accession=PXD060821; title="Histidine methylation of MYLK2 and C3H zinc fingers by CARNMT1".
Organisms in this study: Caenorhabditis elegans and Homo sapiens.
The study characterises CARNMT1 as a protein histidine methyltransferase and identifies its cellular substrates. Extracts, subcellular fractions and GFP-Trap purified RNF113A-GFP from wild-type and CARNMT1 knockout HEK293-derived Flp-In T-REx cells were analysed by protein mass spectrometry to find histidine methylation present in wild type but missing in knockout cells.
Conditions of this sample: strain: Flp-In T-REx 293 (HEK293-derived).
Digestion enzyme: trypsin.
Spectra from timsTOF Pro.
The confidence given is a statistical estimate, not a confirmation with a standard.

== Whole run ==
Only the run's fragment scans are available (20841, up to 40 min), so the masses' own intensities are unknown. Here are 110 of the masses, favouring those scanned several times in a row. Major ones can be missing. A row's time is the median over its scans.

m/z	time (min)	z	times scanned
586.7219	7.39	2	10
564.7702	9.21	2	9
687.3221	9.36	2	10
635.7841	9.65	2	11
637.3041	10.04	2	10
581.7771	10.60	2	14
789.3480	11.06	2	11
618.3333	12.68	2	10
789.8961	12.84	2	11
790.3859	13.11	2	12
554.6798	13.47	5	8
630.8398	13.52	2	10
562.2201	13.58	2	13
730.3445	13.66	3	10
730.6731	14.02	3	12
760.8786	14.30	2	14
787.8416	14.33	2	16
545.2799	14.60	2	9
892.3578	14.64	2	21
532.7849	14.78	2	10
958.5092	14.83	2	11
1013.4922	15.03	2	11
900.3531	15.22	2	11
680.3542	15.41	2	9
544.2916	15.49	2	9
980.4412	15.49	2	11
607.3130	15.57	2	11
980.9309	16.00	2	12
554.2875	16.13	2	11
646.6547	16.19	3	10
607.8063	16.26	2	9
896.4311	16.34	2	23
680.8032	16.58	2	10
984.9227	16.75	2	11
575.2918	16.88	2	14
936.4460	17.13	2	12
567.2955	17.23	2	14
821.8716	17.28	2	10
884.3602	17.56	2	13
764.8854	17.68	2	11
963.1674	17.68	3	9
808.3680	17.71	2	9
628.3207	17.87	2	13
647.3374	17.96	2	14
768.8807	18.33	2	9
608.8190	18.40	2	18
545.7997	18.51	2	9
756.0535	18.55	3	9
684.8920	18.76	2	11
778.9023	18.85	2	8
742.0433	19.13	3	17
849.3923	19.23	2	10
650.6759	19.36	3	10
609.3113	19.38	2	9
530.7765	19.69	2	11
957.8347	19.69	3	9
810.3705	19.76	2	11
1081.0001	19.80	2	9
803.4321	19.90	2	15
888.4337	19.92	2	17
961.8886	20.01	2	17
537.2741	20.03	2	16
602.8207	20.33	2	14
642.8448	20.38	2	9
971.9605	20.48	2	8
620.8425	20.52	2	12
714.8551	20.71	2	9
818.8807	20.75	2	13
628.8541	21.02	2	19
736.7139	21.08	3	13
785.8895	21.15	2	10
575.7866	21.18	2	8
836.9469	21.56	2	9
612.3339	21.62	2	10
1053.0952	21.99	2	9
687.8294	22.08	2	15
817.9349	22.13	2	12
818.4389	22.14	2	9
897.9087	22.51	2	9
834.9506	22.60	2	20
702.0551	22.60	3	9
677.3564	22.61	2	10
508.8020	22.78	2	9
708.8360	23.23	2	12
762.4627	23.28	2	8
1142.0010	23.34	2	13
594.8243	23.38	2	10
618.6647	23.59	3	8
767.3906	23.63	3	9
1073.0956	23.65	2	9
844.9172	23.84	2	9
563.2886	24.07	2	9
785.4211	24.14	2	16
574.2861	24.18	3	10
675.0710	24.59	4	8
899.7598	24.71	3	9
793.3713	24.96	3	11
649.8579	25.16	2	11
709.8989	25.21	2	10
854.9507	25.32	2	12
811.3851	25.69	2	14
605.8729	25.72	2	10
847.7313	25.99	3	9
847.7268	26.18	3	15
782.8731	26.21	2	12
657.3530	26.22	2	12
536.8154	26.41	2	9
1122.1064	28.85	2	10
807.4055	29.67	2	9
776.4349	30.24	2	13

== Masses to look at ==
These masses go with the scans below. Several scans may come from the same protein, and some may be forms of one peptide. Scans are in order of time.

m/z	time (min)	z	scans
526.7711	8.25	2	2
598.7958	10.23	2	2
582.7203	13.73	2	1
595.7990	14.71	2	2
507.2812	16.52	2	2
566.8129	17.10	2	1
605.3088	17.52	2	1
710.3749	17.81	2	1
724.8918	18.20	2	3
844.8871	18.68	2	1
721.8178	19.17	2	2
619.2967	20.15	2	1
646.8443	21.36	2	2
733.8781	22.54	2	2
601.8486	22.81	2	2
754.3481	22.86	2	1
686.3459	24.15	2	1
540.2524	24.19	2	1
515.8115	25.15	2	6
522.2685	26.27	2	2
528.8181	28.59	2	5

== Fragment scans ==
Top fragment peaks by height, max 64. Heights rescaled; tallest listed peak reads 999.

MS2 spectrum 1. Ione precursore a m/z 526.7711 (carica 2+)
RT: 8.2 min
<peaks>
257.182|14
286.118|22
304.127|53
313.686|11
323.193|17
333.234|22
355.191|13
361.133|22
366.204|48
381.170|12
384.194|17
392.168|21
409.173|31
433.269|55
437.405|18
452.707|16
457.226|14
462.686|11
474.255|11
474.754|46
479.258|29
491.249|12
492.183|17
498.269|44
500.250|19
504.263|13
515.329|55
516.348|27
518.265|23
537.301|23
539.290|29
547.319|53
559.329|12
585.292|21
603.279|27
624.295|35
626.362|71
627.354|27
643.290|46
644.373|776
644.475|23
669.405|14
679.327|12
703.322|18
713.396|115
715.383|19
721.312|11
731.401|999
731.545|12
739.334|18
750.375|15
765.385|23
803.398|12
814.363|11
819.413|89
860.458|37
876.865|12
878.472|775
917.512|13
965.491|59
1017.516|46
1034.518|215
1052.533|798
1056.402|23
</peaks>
Possible sequences:
* SSFSPNTGKK (99%)
From: Non-selective voltage-gated ion channel VDAC1 (VDAC1, P21796, Homo sapiens)
Matched peaks:
y4+: 433.269
y5+: 547.319
y6+: 644.373
y7+: 731.401
y7++: 366.204
y8+: 878.472
y9+: 965.491
b4+: 409.173
b7+: 721.312
y6-H2O+: 626.362
y6-NH3+: 627.354
y6-H2O++: 313.686
y7-H2O+: 713.396
y8-H2O+: 860.458
y9-H2O++: 474.255
b3-H2O+: 304.127
p-NH3++: 518.265
p+: 1052.533

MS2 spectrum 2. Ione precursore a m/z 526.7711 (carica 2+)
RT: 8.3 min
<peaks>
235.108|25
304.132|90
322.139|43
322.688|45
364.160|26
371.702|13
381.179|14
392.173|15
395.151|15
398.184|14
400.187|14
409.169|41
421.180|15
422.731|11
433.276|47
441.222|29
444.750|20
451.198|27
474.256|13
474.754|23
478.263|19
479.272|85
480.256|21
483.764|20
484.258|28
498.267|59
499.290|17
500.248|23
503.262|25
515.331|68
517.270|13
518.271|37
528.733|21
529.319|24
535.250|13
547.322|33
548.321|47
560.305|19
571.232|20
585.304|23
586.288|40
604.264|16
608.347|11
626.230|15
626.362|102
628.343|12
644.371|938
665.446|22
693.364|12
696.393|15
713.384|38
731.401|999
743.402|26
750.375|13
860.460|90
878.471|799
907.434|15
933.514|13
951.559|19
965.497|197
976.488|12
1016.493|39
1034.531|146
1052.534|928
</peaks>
Same precursor as scan 1 and at about the same time. Recurring here: that scan's b4+, y4+, y5+, y6+, y7+, y8+ and y9+.
Possible sequences:
* SSFSPNTGKK (99%)
From: Non-selective voltage-gated ion channel VDAC1 (VDAC1, P21796, Homo sapiens)
Matched peaks:
y4+: 433.276
y5+: 547.322
y6+: 644.371
y6++: 322.688
y7+: 731.401
y8+: 878.471
y9+: 965.497
b3+: 322.139
b4+: 409.169
y6-H2O+: 626.362
y7-H2O+: 713.384
y8-H2O+: 860.460
y9-H2O++: 474.256
b3-H2O+: 304.132
a4+: 381.179
p+: 1052.534
internal SF: 235.108
internal PNTGK: 498.267

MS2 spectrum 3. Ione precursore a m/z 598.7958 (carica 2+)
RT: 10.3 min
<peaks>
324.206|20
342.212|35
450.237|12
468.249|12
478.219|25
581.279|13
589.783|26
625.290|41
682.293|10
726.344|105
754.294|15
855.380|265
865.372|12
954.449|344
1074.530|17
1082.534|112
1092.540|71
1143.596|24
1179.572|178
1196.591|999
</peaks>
Possible sequences:
* NKVETFSESR (99%)
From: Centromere protein K (CENPK, Q9BS16, Homo sapiens)
Matched peaks:
y4+: 478.219
y5+: 625.290
y6+: 726.344
y7+: 855.380
y8+: 954.449
y9+: 1082.534
b3+: 342.212
p+: 1196.591

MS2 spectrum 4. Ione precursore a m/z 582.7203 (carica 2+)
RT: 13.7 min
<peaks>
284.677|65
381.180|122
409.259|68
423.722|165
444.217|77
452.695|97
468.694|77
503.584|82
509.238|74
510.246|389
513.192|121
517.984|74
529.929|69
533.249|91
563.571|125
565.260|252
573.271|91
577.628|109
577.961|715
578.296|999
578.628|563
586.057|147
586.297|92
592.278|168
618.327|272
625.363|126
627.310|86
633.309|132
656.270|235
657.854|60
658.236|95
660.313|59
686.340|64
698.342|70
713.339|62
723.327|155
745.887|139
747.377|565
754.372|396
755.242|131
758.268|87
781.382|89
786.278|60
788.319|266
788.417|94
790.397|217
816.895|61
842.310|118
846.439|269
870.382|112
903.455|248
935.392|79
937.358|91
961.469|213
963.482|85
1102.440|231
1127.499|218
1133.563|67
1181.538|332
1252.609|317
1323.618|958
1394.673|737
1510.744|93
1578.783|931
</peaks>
Possible sequences:
* DDFMM[Oxidation]GASM[Oxidation]K (85%)
From: RRP15-like protein (RRP15, Q9Y3B9, Homo sapiens)
Matched peaks:
y3+: 381.180
y5+: 509.238
y6+: 656.270
y6-CH4SO+: 592.278
y8-CH4SO+: 870.382

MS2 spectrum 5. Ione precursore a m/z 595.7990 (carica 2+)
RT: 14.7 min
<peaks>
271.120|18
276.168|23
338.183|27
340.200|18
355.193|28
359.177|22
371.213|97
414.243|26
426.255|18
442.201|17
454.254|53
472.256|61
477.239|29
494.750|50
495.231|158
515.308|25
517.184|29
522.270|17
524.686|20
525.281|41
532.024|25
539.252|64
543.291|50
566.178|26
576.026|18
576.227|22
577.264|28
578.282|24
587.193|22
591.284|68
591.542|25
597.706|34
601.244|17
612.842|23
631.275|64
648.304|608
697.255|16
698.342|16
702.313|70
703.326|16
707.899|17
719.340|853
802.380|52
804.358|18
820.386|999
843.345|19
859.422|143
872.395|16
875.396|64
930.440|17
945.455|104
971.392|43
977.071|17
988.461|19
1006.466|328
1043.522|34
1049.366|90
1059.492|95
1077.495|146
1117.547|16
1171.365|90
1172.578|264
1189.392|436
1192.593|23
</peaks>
Possible sequences:
* LAWTAGNSNTR (99%)
From: Non-selective voltage-gated ion channel VDAC1 (VDAC1, P21796, Homo sapiens)
Matched peaks:
y2+: 276.168
y4+: 477.239
y5+: 591.284
y6+: 648.304
y7+: 719.340
y8+: 820.386
y9+: 1006.466
y10+: 1077.495
y10++: 539.252
b3+: 371.213
b4+: 472.256
b5+: 543.291
y6-NH3+: 631.275
y7-NH3+: 702.313
y8-H2O+: 802.380
y9-H2O+: 988.461
y9-NH3++: 495.231
y10-H2O+: 1059.492
b5-H2O+: 525.281

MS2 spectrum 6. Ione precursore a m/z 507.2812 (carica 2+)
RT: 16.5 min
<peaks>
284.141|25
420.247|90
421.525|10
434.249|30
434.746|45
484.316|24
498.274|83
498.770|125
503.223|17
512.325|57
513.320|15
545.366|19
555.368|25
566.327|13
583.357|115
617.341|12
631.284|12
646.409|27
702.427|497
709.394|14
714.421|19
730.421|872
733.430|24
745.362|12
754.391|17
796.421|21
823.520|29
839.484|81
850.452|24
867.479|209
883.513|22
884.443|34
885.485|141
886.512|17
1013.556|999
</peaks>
Possible sequences:
* IRLEAFHQ (99%)
From: Centromere protein K (CENPK, Q9BS16, Homo sapiens)
Matched peaks:
y2+: 284.141
y5+: 631.284
b4+: 512.325
b5+: 583.357
b6+: 730.421
b7+: 867.479
b7++: 434.249
b5-NH3+: 566.327
b7-NH3+: 850.452
a6+: 702.427
a7+: 839.484
p-H2O++: 498.274
p-NH3++: 498.770
p+: 1013.556

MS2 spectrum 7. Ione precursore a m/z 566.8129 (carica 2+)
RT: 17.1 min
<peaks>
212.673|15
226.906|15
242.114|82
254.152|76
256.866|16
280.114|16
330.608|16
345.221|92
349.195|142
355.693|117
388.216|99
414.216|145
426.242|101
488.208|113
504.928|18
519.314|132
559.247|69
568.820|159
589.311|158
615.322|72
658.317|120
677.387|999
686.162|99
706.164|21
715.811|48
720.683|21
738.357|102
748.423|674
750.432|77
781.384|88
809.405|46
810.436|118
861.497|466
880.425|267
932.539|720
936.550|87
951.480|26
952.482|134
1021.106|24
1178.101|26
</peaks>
Possible sequences:
* AEALASAIASTK (90%)
From: Armadillo repeat-containing protein 1 (ARMC1, Q9NVT9, Homo sapiens)
Matched peaks:
y5+: 519.314
y7+: 677.387
y8+: 748.423
y9+: 861.497
y10+: 932.539
y4-H2O+: 388.216

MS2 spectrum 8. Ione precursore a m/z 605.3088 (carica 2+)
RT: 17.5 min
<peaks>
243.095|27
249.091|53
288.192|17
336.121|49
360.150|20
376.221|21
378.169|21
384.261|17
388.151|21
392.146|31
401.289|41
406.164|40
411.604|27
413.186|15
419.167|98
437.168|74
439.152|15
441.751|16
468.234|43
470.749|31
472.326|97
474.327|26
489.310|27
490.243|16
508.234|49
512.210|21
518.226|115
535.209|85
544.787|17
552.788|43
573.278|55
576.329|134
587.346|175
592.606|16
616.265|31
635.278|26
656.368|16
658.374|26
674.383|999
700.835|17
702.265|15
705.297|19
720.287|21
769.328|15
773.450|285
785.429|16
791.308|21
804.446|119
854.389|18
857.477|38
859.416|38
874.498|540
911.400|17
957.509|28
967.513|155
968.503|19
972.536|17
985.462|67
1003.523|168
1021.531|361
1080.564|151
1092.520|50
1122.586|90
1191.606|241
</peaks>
Possible sequences:
* STM[Oxidation]TVSDAILR (99%)
From: Sorting nexin-11 (SNX11, Q9Y5W9, Homo sapiens)
Matched peaks:
y3+: 401.289
y4+: 472.326
y5+: 587.346
y6+: 674.383
y7+: 773.450
y8+: 874.498
y9+: 1021.531
y10+: 1122.586
b3+: 336.121
b4+: 437.168
y3-NH3+: 384.261
y6-H2O+: 656.368
y8-NH3+: 857.477
y9-H2O+: 1003.523
y10-H2O++: 552.788
b5-H2O+: 518.226
b7-H2O+: 720.287
internal TM[Oxidation]: 249.091

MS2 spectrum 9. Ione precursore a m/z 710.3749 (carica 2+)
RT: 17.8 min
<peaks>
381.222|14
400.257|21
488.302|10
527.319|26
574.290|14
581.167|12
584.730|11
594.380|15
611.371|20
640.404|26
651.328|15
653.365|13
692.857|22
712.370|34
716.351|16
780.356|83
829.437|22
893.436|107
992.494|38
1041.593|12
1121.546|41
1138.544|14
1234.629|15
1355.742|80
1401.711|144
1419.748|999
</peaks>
Possible sequences:
* GKIEVIEIM[Oxidation]TDR (90%)
From: Heterogeneous nuclear ribonucleoprotein A1 (HNRNPA1, P09651, Homo sapiens) (or a close relative)
Matched peaks:
y6+: 780.356
y7+: 893.436
y8+: 992.494
y9+: 1121.546
y10+: 1234.629
b5+: 527.319
b6+: 640.404
y6-CH4SO+: 716.351
y7-CH4SO+: 829.437
p+: 1419.748

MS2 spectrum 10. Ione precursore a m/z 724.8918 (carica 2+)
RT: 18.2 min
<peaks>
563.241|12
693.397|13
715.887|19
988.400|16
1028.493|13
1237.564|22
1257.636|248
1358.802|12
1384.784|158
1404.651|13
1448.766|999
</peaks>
Possible sequences:
* LRQDLEM[Oxidation]VLSTK (60%)
From: Centromere protein K (CENPK, Q9BS16, Homo sapiens), if the peptide is right
Matched peaks:
p-H2O++: 715.887

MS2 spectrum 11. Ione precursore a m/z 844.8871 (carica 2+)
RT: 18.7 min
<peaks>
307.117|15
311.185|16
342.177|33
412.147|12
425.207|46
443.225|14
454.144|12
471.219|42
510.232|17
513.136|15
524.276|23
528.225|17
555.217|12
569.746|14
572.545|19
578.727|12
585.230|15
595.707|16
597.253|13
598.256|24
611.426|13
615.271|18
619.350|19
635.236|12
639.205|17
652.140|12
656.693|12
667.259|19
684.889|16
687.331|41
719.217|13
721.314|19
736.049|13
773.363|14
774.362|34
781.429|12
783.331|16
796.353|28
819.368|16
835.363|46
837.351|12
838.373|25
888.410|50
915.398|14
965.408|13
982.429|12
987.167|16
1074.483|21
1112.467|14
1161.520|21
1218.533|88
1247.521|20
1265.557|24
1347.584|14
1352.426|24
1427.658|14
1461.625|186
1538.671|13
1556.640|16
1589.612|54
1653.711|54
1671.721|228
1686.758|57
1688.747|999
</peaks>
Possible sequences:
* VQNEGSWNSYVDYK (99%)
From: Sorting nexin-11 (SNX11, Q9Y5W9, Homo sapiens)
Matched peaks:
y3+: 425.207
y4+: 524.276
y5+: 687.331
y6+: 774.362
y7+: 888.410
y8+: 1074.483
y9+: 1161.520
y10+: 1218.533
y11+: 1347.584
y12+: 1461.625
b3+: 342.177
b4+: 471.219
b6+: 615.271
b8+: 915.398
b5-H2O+: 510.232
b6-H2O+: 597.253
b6-NH3+: 598.256
b7-H2O+: 783.331
b11-NH3+: 1247.521
a4+: 443.225
p+: 1688.747

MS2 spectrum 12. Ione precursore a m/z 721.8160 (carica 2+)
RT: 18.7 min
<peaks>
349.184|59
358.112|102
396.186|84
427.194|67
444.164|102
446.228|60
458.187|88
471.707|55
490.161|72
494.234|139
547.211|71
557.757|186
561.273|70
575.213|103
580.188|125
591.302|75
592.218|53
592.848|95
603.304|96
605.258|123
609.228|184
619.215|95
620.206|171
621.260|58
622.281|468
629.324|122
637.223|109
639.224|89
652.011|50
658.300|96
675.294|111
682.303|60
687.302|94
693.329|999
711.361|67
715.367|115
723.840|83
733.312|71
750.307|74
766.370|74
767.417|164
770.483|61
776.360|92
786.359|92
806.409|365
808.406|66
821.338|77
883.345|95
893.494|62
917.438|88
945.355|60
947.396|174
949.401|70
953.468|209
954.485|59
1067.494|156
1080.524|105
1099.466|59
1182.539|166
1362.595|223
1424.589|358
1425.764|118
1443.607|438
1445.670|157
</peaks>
Possible sequences:
* EMDNFLAQM[Oxidation]EAK (99%)
From: DnaJ homolog subfamily C member 9 (DNAJC9, Q8WXX5, Homo sapiens)
Matched peaks:
y5+: 622.281
y7+: 806.409
y8+: 953.468
y10+: 1182.539
b4+: 490.161
b5+: 637.223
b6+: 750.307
b7+: 821.338
b8+: 949.401
y5-NH3+: 605.258
y6-CH4SO+: 629.324
b5-H2O+: 619.215
a5+: 609.228

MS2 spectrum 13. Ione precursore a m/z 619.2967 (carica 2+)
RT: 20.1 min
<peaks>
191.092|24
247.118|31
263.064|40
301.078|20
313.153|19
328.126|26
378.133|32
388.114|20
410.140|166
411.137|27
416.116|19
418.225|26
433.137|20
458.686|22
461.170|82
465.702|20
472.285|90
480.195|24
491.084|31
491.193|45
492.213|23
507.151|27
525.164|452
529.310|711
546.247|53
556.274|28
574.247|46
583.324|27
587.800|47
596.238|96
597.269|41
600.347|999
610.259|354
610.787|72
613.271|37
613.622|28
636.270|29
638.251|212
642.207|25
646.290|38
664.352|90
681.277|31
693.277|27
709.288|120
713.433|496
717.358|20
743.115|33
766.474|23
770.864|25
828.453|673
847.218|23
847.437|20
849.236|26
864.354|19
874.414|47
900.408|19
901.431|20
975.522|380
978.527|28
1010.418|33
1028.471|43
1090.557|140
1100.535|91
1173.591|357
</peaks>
Possible sequences:
* M[Oxidation]DFDIAGPSIR (99%)
From: Non-selective voltage-gated ion channel VDAC1 (VDAC1, P21796, Homo sapiens)
Matched peaks:
y4+: 472.285
y5+: 529.310
y6+: 600.347
y7+: 713.433
y8+: 828.453
y9+: 975.522
y10+: 1090.557
b3+: 410.140
b4+: 525.164
b5+: 638.251
b6+: 709.288
y6-NH3+: 583.324
b4-CH4SO+: 461.170
b4-H2O+: 507.151
a5+: 610.259
p-NH3++: 610.787
internal AGPS: 313.153
internal DFD: 378.133

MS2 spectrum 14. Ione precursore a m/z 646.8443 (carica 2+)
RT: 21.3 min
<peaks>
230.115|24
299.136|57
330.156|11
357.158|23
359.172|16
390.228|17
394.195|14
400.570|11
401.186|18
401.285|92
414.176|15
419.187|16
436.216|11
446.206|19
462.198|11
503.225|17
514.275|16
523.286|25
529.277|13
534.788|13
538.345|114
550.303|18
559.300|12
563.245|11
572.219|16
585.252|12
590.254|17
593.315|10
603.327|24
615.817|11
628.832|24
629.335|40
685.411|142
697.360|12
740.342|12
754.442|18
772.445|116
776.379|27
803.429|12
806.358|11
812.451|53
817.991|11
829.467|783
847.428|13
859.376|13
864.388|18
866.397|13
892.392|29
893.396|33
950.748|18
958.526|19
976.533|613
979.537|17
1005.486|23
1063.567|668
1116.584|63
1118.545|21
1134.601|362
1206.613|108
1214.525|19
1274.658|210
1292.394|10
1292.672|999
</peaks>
Possible sequences:
* SAASFGSFHLIR (99%)
From: MHC class II regulatory factor RFX1 (RFX1, P22670, Homo sapiens) (or a close relative)
Matched peaks:
y3+: 401.285
y4+: 538.345
y5+: 685.411
y6+: 772.445
y7+: 829.467
y8+: 976.533
y9+: 1063.567
y10+: 1134.601
y11++: 603.327
b3+: 230.115
b9+: 892.392
b10+: 1005.486
y6-H2O+: 754.442
y7-NH3+: 812.451
y8-H2O+: 958.526
y9-H2O++: 523.286
y10-H2O+: 1116.584
y10-NH3++: 559.300
b4-H2O+: 299.136
b5-H2O+: 446.206
b6-H2O+: 503.225
b7-H2O+: 590.254
p+: 1292.672
b9+ isotope: 893.396

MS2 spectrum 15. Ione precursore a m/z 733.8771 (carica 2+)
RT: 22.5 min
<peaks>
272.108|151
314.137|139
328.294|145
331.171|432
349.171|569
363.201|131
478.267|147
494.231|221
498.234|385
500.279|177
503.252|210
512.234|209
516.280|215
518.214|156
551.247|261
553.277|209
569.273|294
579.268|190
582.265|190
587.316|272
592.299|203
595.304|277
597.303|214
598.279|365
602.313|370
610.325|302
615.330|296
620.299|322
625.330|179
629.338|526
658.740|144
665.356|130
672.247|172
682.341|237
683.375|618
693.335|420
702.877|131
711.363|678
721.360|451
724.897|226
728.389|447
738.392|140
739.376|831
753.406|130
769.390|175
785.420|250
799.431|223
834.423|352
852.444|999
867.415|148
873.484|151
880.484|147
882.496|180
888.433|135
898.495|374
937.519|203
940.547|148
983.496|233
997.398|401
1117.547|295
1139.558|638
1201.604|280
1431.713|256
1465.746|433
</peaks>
Possible sequences:
* VNNSSLIGLGYTQT (90%)
From: Non-selective voltage-gated ion channel VDAC1 (VDAC1, P21796, Homo sapiens)
Matched peaks:
y3+: 349.171
y4+: 512.234
y6+: 682.341
y8+: 852.444
b7+: 728.389
b8+: 785.420
b9+: 898.495
y4-H2O+: 494.231
y5-H2O+: 551.247
y7-H2O+: 721.360
y8-H2O+: 834.423
b6-H2O+: 597.303
b6-NH3+: 598.279
b7-NH3+: 711.363
b9-H2O+: 880.484
b10-H2O+: 937.519
b12-H2O+: 1201.604

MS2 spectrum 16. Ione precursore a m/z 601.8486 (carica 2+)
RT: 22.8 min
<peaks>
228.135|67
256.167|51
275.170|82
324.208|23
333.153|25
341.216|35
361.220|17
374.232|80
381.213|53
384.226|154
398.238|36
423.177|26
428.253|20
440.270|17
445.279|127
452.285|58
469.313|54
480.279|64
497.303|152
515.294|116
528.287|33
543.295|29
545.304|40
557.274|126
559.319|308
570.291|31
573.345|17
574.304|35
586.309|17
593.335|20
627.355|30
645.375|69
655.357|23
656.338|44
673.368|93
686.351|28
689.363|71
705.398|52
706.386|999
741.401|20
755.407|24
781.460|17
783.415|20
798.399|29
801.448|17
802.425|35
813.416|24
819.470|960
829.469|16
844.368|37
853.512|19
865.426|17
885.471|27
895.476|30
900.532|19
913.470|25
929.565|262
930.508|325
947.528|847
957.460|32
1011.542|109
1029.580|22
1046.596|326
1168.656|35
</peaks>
Possible sequences:
* GVVQLFNAVQK (99%)
From: RRP15-like protein (RRP15, Q9Y3B9, Homo sapiens)
Matched peaks:
y2+: 275.170
y4+: 445.279
y5+: 559.319
y6+: 706.386
y7+: 819.470
y8+: 947.528
y9+: 1046.596
y10++: 573.345
b3+: 256.167
b4+: 384.226
b5+: 497.303
b8+: 829.469
y4-NH3+: 428.253
y6-NH3+: 689.363
y8-NH3+: 930.508
y9-NH3+: 1029.580
y9-NH3++: 515.294
b5-NH3+: 480.279
b6-NH3+: 627.355
b7-NH3+: 741.401
a5+: 469.313
p-NH3++: 593.335
internal VQ: 228.135
internal FNA: 333.153
internal VQL: 341.216

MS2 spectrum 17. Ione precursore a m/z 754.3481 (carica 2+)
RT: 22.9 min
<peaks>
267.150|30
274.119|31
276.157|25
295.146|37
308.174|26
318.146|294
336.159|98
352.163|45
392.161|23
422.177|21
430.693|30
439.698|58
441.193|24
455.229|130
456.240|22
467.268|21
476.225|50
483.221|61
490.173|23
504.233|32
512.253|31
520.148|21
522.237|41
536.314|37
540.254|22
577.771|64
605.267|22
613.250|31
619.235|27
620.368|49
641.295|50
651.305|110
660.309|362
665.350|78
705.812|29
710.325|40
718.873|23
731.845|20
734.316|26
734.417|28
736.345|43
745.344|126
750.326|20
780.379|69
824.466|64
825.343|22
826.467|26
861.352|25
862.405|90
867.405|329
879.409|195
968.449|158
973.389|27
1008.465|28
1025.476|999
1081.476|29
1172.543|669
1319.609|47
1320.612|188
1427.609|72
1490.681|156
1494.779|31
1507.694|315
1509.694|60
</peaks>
Possible sequences:
* STFFGTSDEFIEK (99%)
From: Sorting nexin-11 (SNX11, Q9Y5W9, Homo sapiens)
Matched peaks:
y2+: 276.157
y4+: 536.314
y5+: 665.350
y6+: 780.379
y7+: 867.405
y8+: 968.449
y9+: 1025.476
y10+: 1172.543
y11+: 1319.609
y11++: 660.309
b3+: 336.159
b4+: 483.221
b5+: 540.254
b6+: 641.295
y8-NH3++: 476.225
y9-NH3+: 1008.465
y9-H2O++: 504.233
y10-H2O++: 577.771
y11-H2O++: 651.305
b3-H2O+: 318.146
b5-H2O+: 522.237
b7-H2O+: 710.325
b8-H2O+: 825.343
a4+: 455.229
a5+: 512.253
p-H2O++: 745.344
p+: 1507.694
internal FF-CO: 267.150
internal FF: 295.146
internal FFG: 352.163

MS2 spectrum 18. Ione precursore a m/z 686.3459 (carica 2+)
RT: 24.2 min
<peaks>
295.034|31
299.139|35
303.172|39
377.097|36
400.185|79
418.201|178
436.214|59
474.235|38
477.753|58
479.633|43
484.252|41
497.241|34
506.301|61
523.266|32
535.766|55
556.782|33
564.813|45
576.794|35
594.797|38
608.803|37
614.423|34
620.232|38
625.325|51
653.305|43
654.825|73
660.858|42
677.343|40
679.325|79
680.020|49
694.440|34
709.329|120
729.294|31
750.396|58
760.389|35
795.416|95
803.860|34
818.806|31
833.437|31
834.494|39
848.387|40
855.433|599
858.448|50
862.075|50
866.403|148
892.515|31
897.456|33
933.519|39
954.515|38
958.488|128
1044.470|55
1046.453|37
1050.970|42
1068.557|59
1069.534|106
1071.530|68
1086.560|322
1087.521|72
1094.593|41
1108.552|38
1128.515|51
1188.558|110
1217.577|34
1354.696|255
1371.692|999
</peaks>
Possible sequences:
* [Acetyl]-LFDVPHDPYVK (80%)
From: Centromere protein K (CENPK, Q9BS16, Homo sapiens), if the peptide is right
Matched peaks:
y4+: 506.301
y7+: 855.433
y8+: 954.515
y8++: 477.753
y9+: 1069.534
y10++: 608.803
b2+: 303.172
b3+: 418.201
b7+: 866.403
b3-H2O+: 400.185
b7-H2O+: 848.387
p-H2O++: 677.343
p+: 1371.692
internal PHDPYV: 709.329

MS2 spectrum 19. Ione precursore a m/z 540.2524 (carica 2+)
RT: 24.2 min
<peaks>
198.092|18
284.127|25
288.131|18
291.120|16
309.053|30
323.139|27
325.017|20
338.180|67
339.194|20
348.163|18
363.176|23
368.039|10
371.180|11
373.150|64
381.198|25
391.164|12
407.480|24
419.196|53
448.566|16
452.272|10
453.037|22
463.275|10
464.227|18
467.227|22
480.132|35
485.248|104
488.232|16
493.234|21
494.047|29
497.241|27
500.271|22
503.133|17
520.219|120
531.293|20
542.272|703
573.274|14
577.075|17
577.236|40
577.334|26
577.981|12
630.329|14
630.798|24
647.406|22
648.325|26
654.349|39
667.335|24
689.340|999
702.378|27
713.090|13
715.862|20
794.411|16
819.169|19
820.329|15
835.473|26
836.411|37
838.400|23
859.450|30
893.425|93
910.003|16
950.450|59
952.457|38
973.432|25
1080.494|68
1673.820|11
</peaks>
Possible sequences:
* EGGFFGFYR (99%)
From: Solute carrier family 25 member 16 (SLC25A16, P16260, Homo sapiens)
Matched peaks:
y2+: 338.180
y3+: 485.248
y4+: 542.272
y5+: 689.340
y6+: 836.411
y7+: 893.425
y8+: 950.450
b4+: 391.164
b4-H2O+: 373.150
b5-H2O+: 520.219
b6-H2O+: 577.236

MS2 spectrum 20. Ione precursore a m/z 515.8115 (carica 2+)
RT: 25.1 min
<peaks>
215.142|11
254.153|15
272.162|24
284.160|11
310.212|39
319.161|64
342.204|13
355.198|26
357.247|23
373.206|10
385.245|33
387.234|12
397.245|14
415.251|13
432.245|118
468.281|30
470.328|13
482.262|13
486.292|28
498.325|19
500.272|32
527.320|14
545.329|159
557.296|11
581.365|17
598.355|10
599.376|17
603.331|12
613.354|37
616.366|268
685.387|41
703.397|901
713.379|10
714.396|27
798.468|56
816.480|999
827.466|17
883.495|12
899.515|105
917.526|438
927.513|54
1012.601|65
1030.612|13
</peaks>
Possible sequences:
* LTLSALLDGK (65%)
* LTLSALIDGK (30%)
These differ only by I and L, which have the same mass.
From: Non-selective voltage-gated ion channel VDAC1 (VDAC1, P21796, Homo sapiens) (or a close relative)
Matched peaks (top candidate):
y3+: 319.161
y4+: 432.245
y5+: 545.329
y6+: 616.366
y7+: 703.397
y8+: 816.480
y9+: 917.526
b2+: 215.142
b4+: 415.251
b5+: 486.292
b6+: 599.376
y5-H2O+: 527.320
y6-H2O+: 598.355
y7-H2O+: 685.387
y8-H2O+: 798.468
y9-H2O+: 899.515
b3-H2O+: 310.212
b4-H2O+: 397.245
b5-H2O+: 468.281
b6-H2O+: 581.365
p+: 1030.612
internal LSA: 272.162
internal LLD: 342.204
internal TLSA: 373.206
internal LSAL: 385.245

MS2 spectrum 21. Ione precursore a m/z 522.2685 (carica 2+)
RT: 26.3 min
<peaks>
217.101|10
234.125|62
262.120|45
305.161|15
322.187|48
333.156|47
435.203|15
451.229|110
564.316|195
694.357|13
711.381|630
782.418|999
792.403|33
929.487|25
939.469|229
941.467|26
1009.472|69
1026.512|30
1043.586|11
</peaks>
Possible sequences:
* NFAFLEFR (99%)
From: Splicing factor U2AF 65 kDa subunit (U2AF2, P26368, Homo sapiens) (or a close relative)
Matched peaks:
y2+: 322.187
y3+: 451.229
y4+: 564.316
y5+: 711.381
y6+: 782.418
y7+: 929.487
b2+: 262.120
b3+: 333.156
y5-NH3+: 694.357
a2+: 234.125
a3+: 305.161

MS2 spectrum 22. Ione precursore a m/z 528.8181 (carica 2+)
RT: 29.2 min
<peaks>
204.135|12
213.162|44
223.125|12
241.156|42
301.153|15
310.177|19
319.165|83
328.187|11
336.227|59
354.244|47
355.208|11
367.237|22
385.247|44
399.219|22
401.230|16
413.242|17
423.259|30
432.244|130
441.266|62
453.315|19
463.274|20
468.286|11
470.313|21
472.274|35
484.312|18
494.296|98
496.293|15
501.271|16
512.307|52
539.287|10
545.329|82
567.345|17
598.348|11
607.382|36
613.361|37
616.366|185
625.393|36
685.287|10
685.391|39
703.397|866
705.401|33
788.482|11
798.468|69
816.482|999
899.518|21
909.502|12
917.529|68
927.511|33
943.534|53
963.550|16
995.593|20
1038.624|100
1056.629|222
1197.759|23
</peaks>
Possible sequences:
* [Delta:H(2)C(2)]-LTLSALLDGK (45%)
* [Delta:H(2)C(2)]-LTLSALIDGK (45%)
These differ only by I and L, which have the same mass.
From: Non-selective voltage-gated ion channel VDAC1 (VDAC1, P21796, Homo sapiens) (or a close relative)
Matched peaks (top candidate):
y2+: 204.135
y3+: 319.165
y4+: 432.244
y5+: 545.329
y6+: 616.366
y7+: 703.397
y8+: 816.482
y9+: 917.529
b2+: 241.156
b3+: 354.244
b4+: 441.266
b5+: 512.307
b6+: 625.393
y3-H2O+: 301.153
y6-H2O+: 598.348
y7-H2O+: 685.391
y8-H2O+: 798.468
y9-H2O+: 899.518
b3-H2O+: 336.227
b4-H2O+: 423.259
b5-H2O+: 494.296
b6-H2O+: 607.382
a2+: 213.162
a5+: 484.312
p+: 1056.629
internal LSAL: 385.247
internal ALLD: 413.242

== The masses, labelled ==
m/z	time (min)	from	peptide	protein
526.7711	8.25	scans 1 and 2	SSFSPNTGKK	VDAC1
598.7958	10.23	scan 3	NKVETFSESR	CENPK
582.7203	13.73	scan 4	DDFMM[Oxidation]GASM[Oxidation]K	RRP15
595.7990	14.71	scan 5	LAWTAGNSNTR	VDAC1
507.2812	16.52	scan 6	IRLEAFHQ	CENPK
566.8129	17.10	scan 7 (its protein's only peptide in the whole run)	AEALASAIASTK	ARMC1 (rests on one peptide)
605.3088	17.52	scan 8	STM[Oxidation]TVSDAILR	SNX11
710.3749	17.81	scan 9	GKIEVIEIM[Oxidation]TDR	HNRNPA1 (or a close relative)
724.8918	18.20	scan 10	LRQDLEM[Oxidation]VLSTK (uncertain)	CENPK, if the peptide is right
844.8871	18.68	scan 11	VQNEGSWNSYVDYK	SNX11
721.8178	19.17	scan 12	EMDNFLAQM[Oxidation]EAK	DNAJC9
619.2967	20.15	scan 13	M[Oxidation]DFDIAGPSIR	VDAC1
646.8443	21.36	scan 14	SAASFGSFHLIR	RFX1 (or a close relative)
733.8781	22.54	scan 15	VNNSSLIGLGYTQT	VDAC1
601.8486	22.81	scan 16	GVVQLFNAVQK	RRP15
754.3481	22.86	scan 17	STFFGTSDEFIEK	SNX11
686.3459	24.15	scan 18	[Acetyl]-LFDVPHDPYVK (uncertain)	CENPK, if the peptide is right
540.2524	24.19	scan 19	EGGFFGFYR	SLC25A16
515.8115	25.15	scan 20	LTLSALLDGK (I or L uncertain)	VDAC1 (or a close relative)
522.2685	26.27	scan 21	NFAFLEFR	U2AF2 (or a close relative)
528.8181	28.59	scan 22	[Delta:H(2)C(2)]-LTLSALLDGK (I or L uncertain)	VDAC1 (or a close relative)

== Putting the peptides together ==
- Scans 1, 2, 5, 13, 15, 20 and 22: 5 peptides of Non-selective voltage-gated ion channel VDAC1 (VDAC1, P21796, Homo sapiens). These scans cover residues 101-110, 129-139, 208-218, 237-250 and 257-266 of its 283 residues. 1 of the peptides could also come from a close relative.
- Scans 3 and 6: 2 peptides of Centromere protein K (CENPK, Q9BS16, Homo sapiens). These scans cover residues 148-157 and 262-269 of its 269 residues. Scans 10 and 18 may belong here too.
- Scans 4 and 16: 2 peptides of RRP15-like protein (RRP15, Q9Y3B9, Homo sapiens). These scans cover residues 169-179 and 251-260 of its 282 residues.
- Scans 8, 11 and 17: 3 peptides of Sorting nexin-11 (SNX11, Q9Y5W9, Homo sapiens). These scans cover residues 26-39, 86-98 and 143-153 of its 270 residues.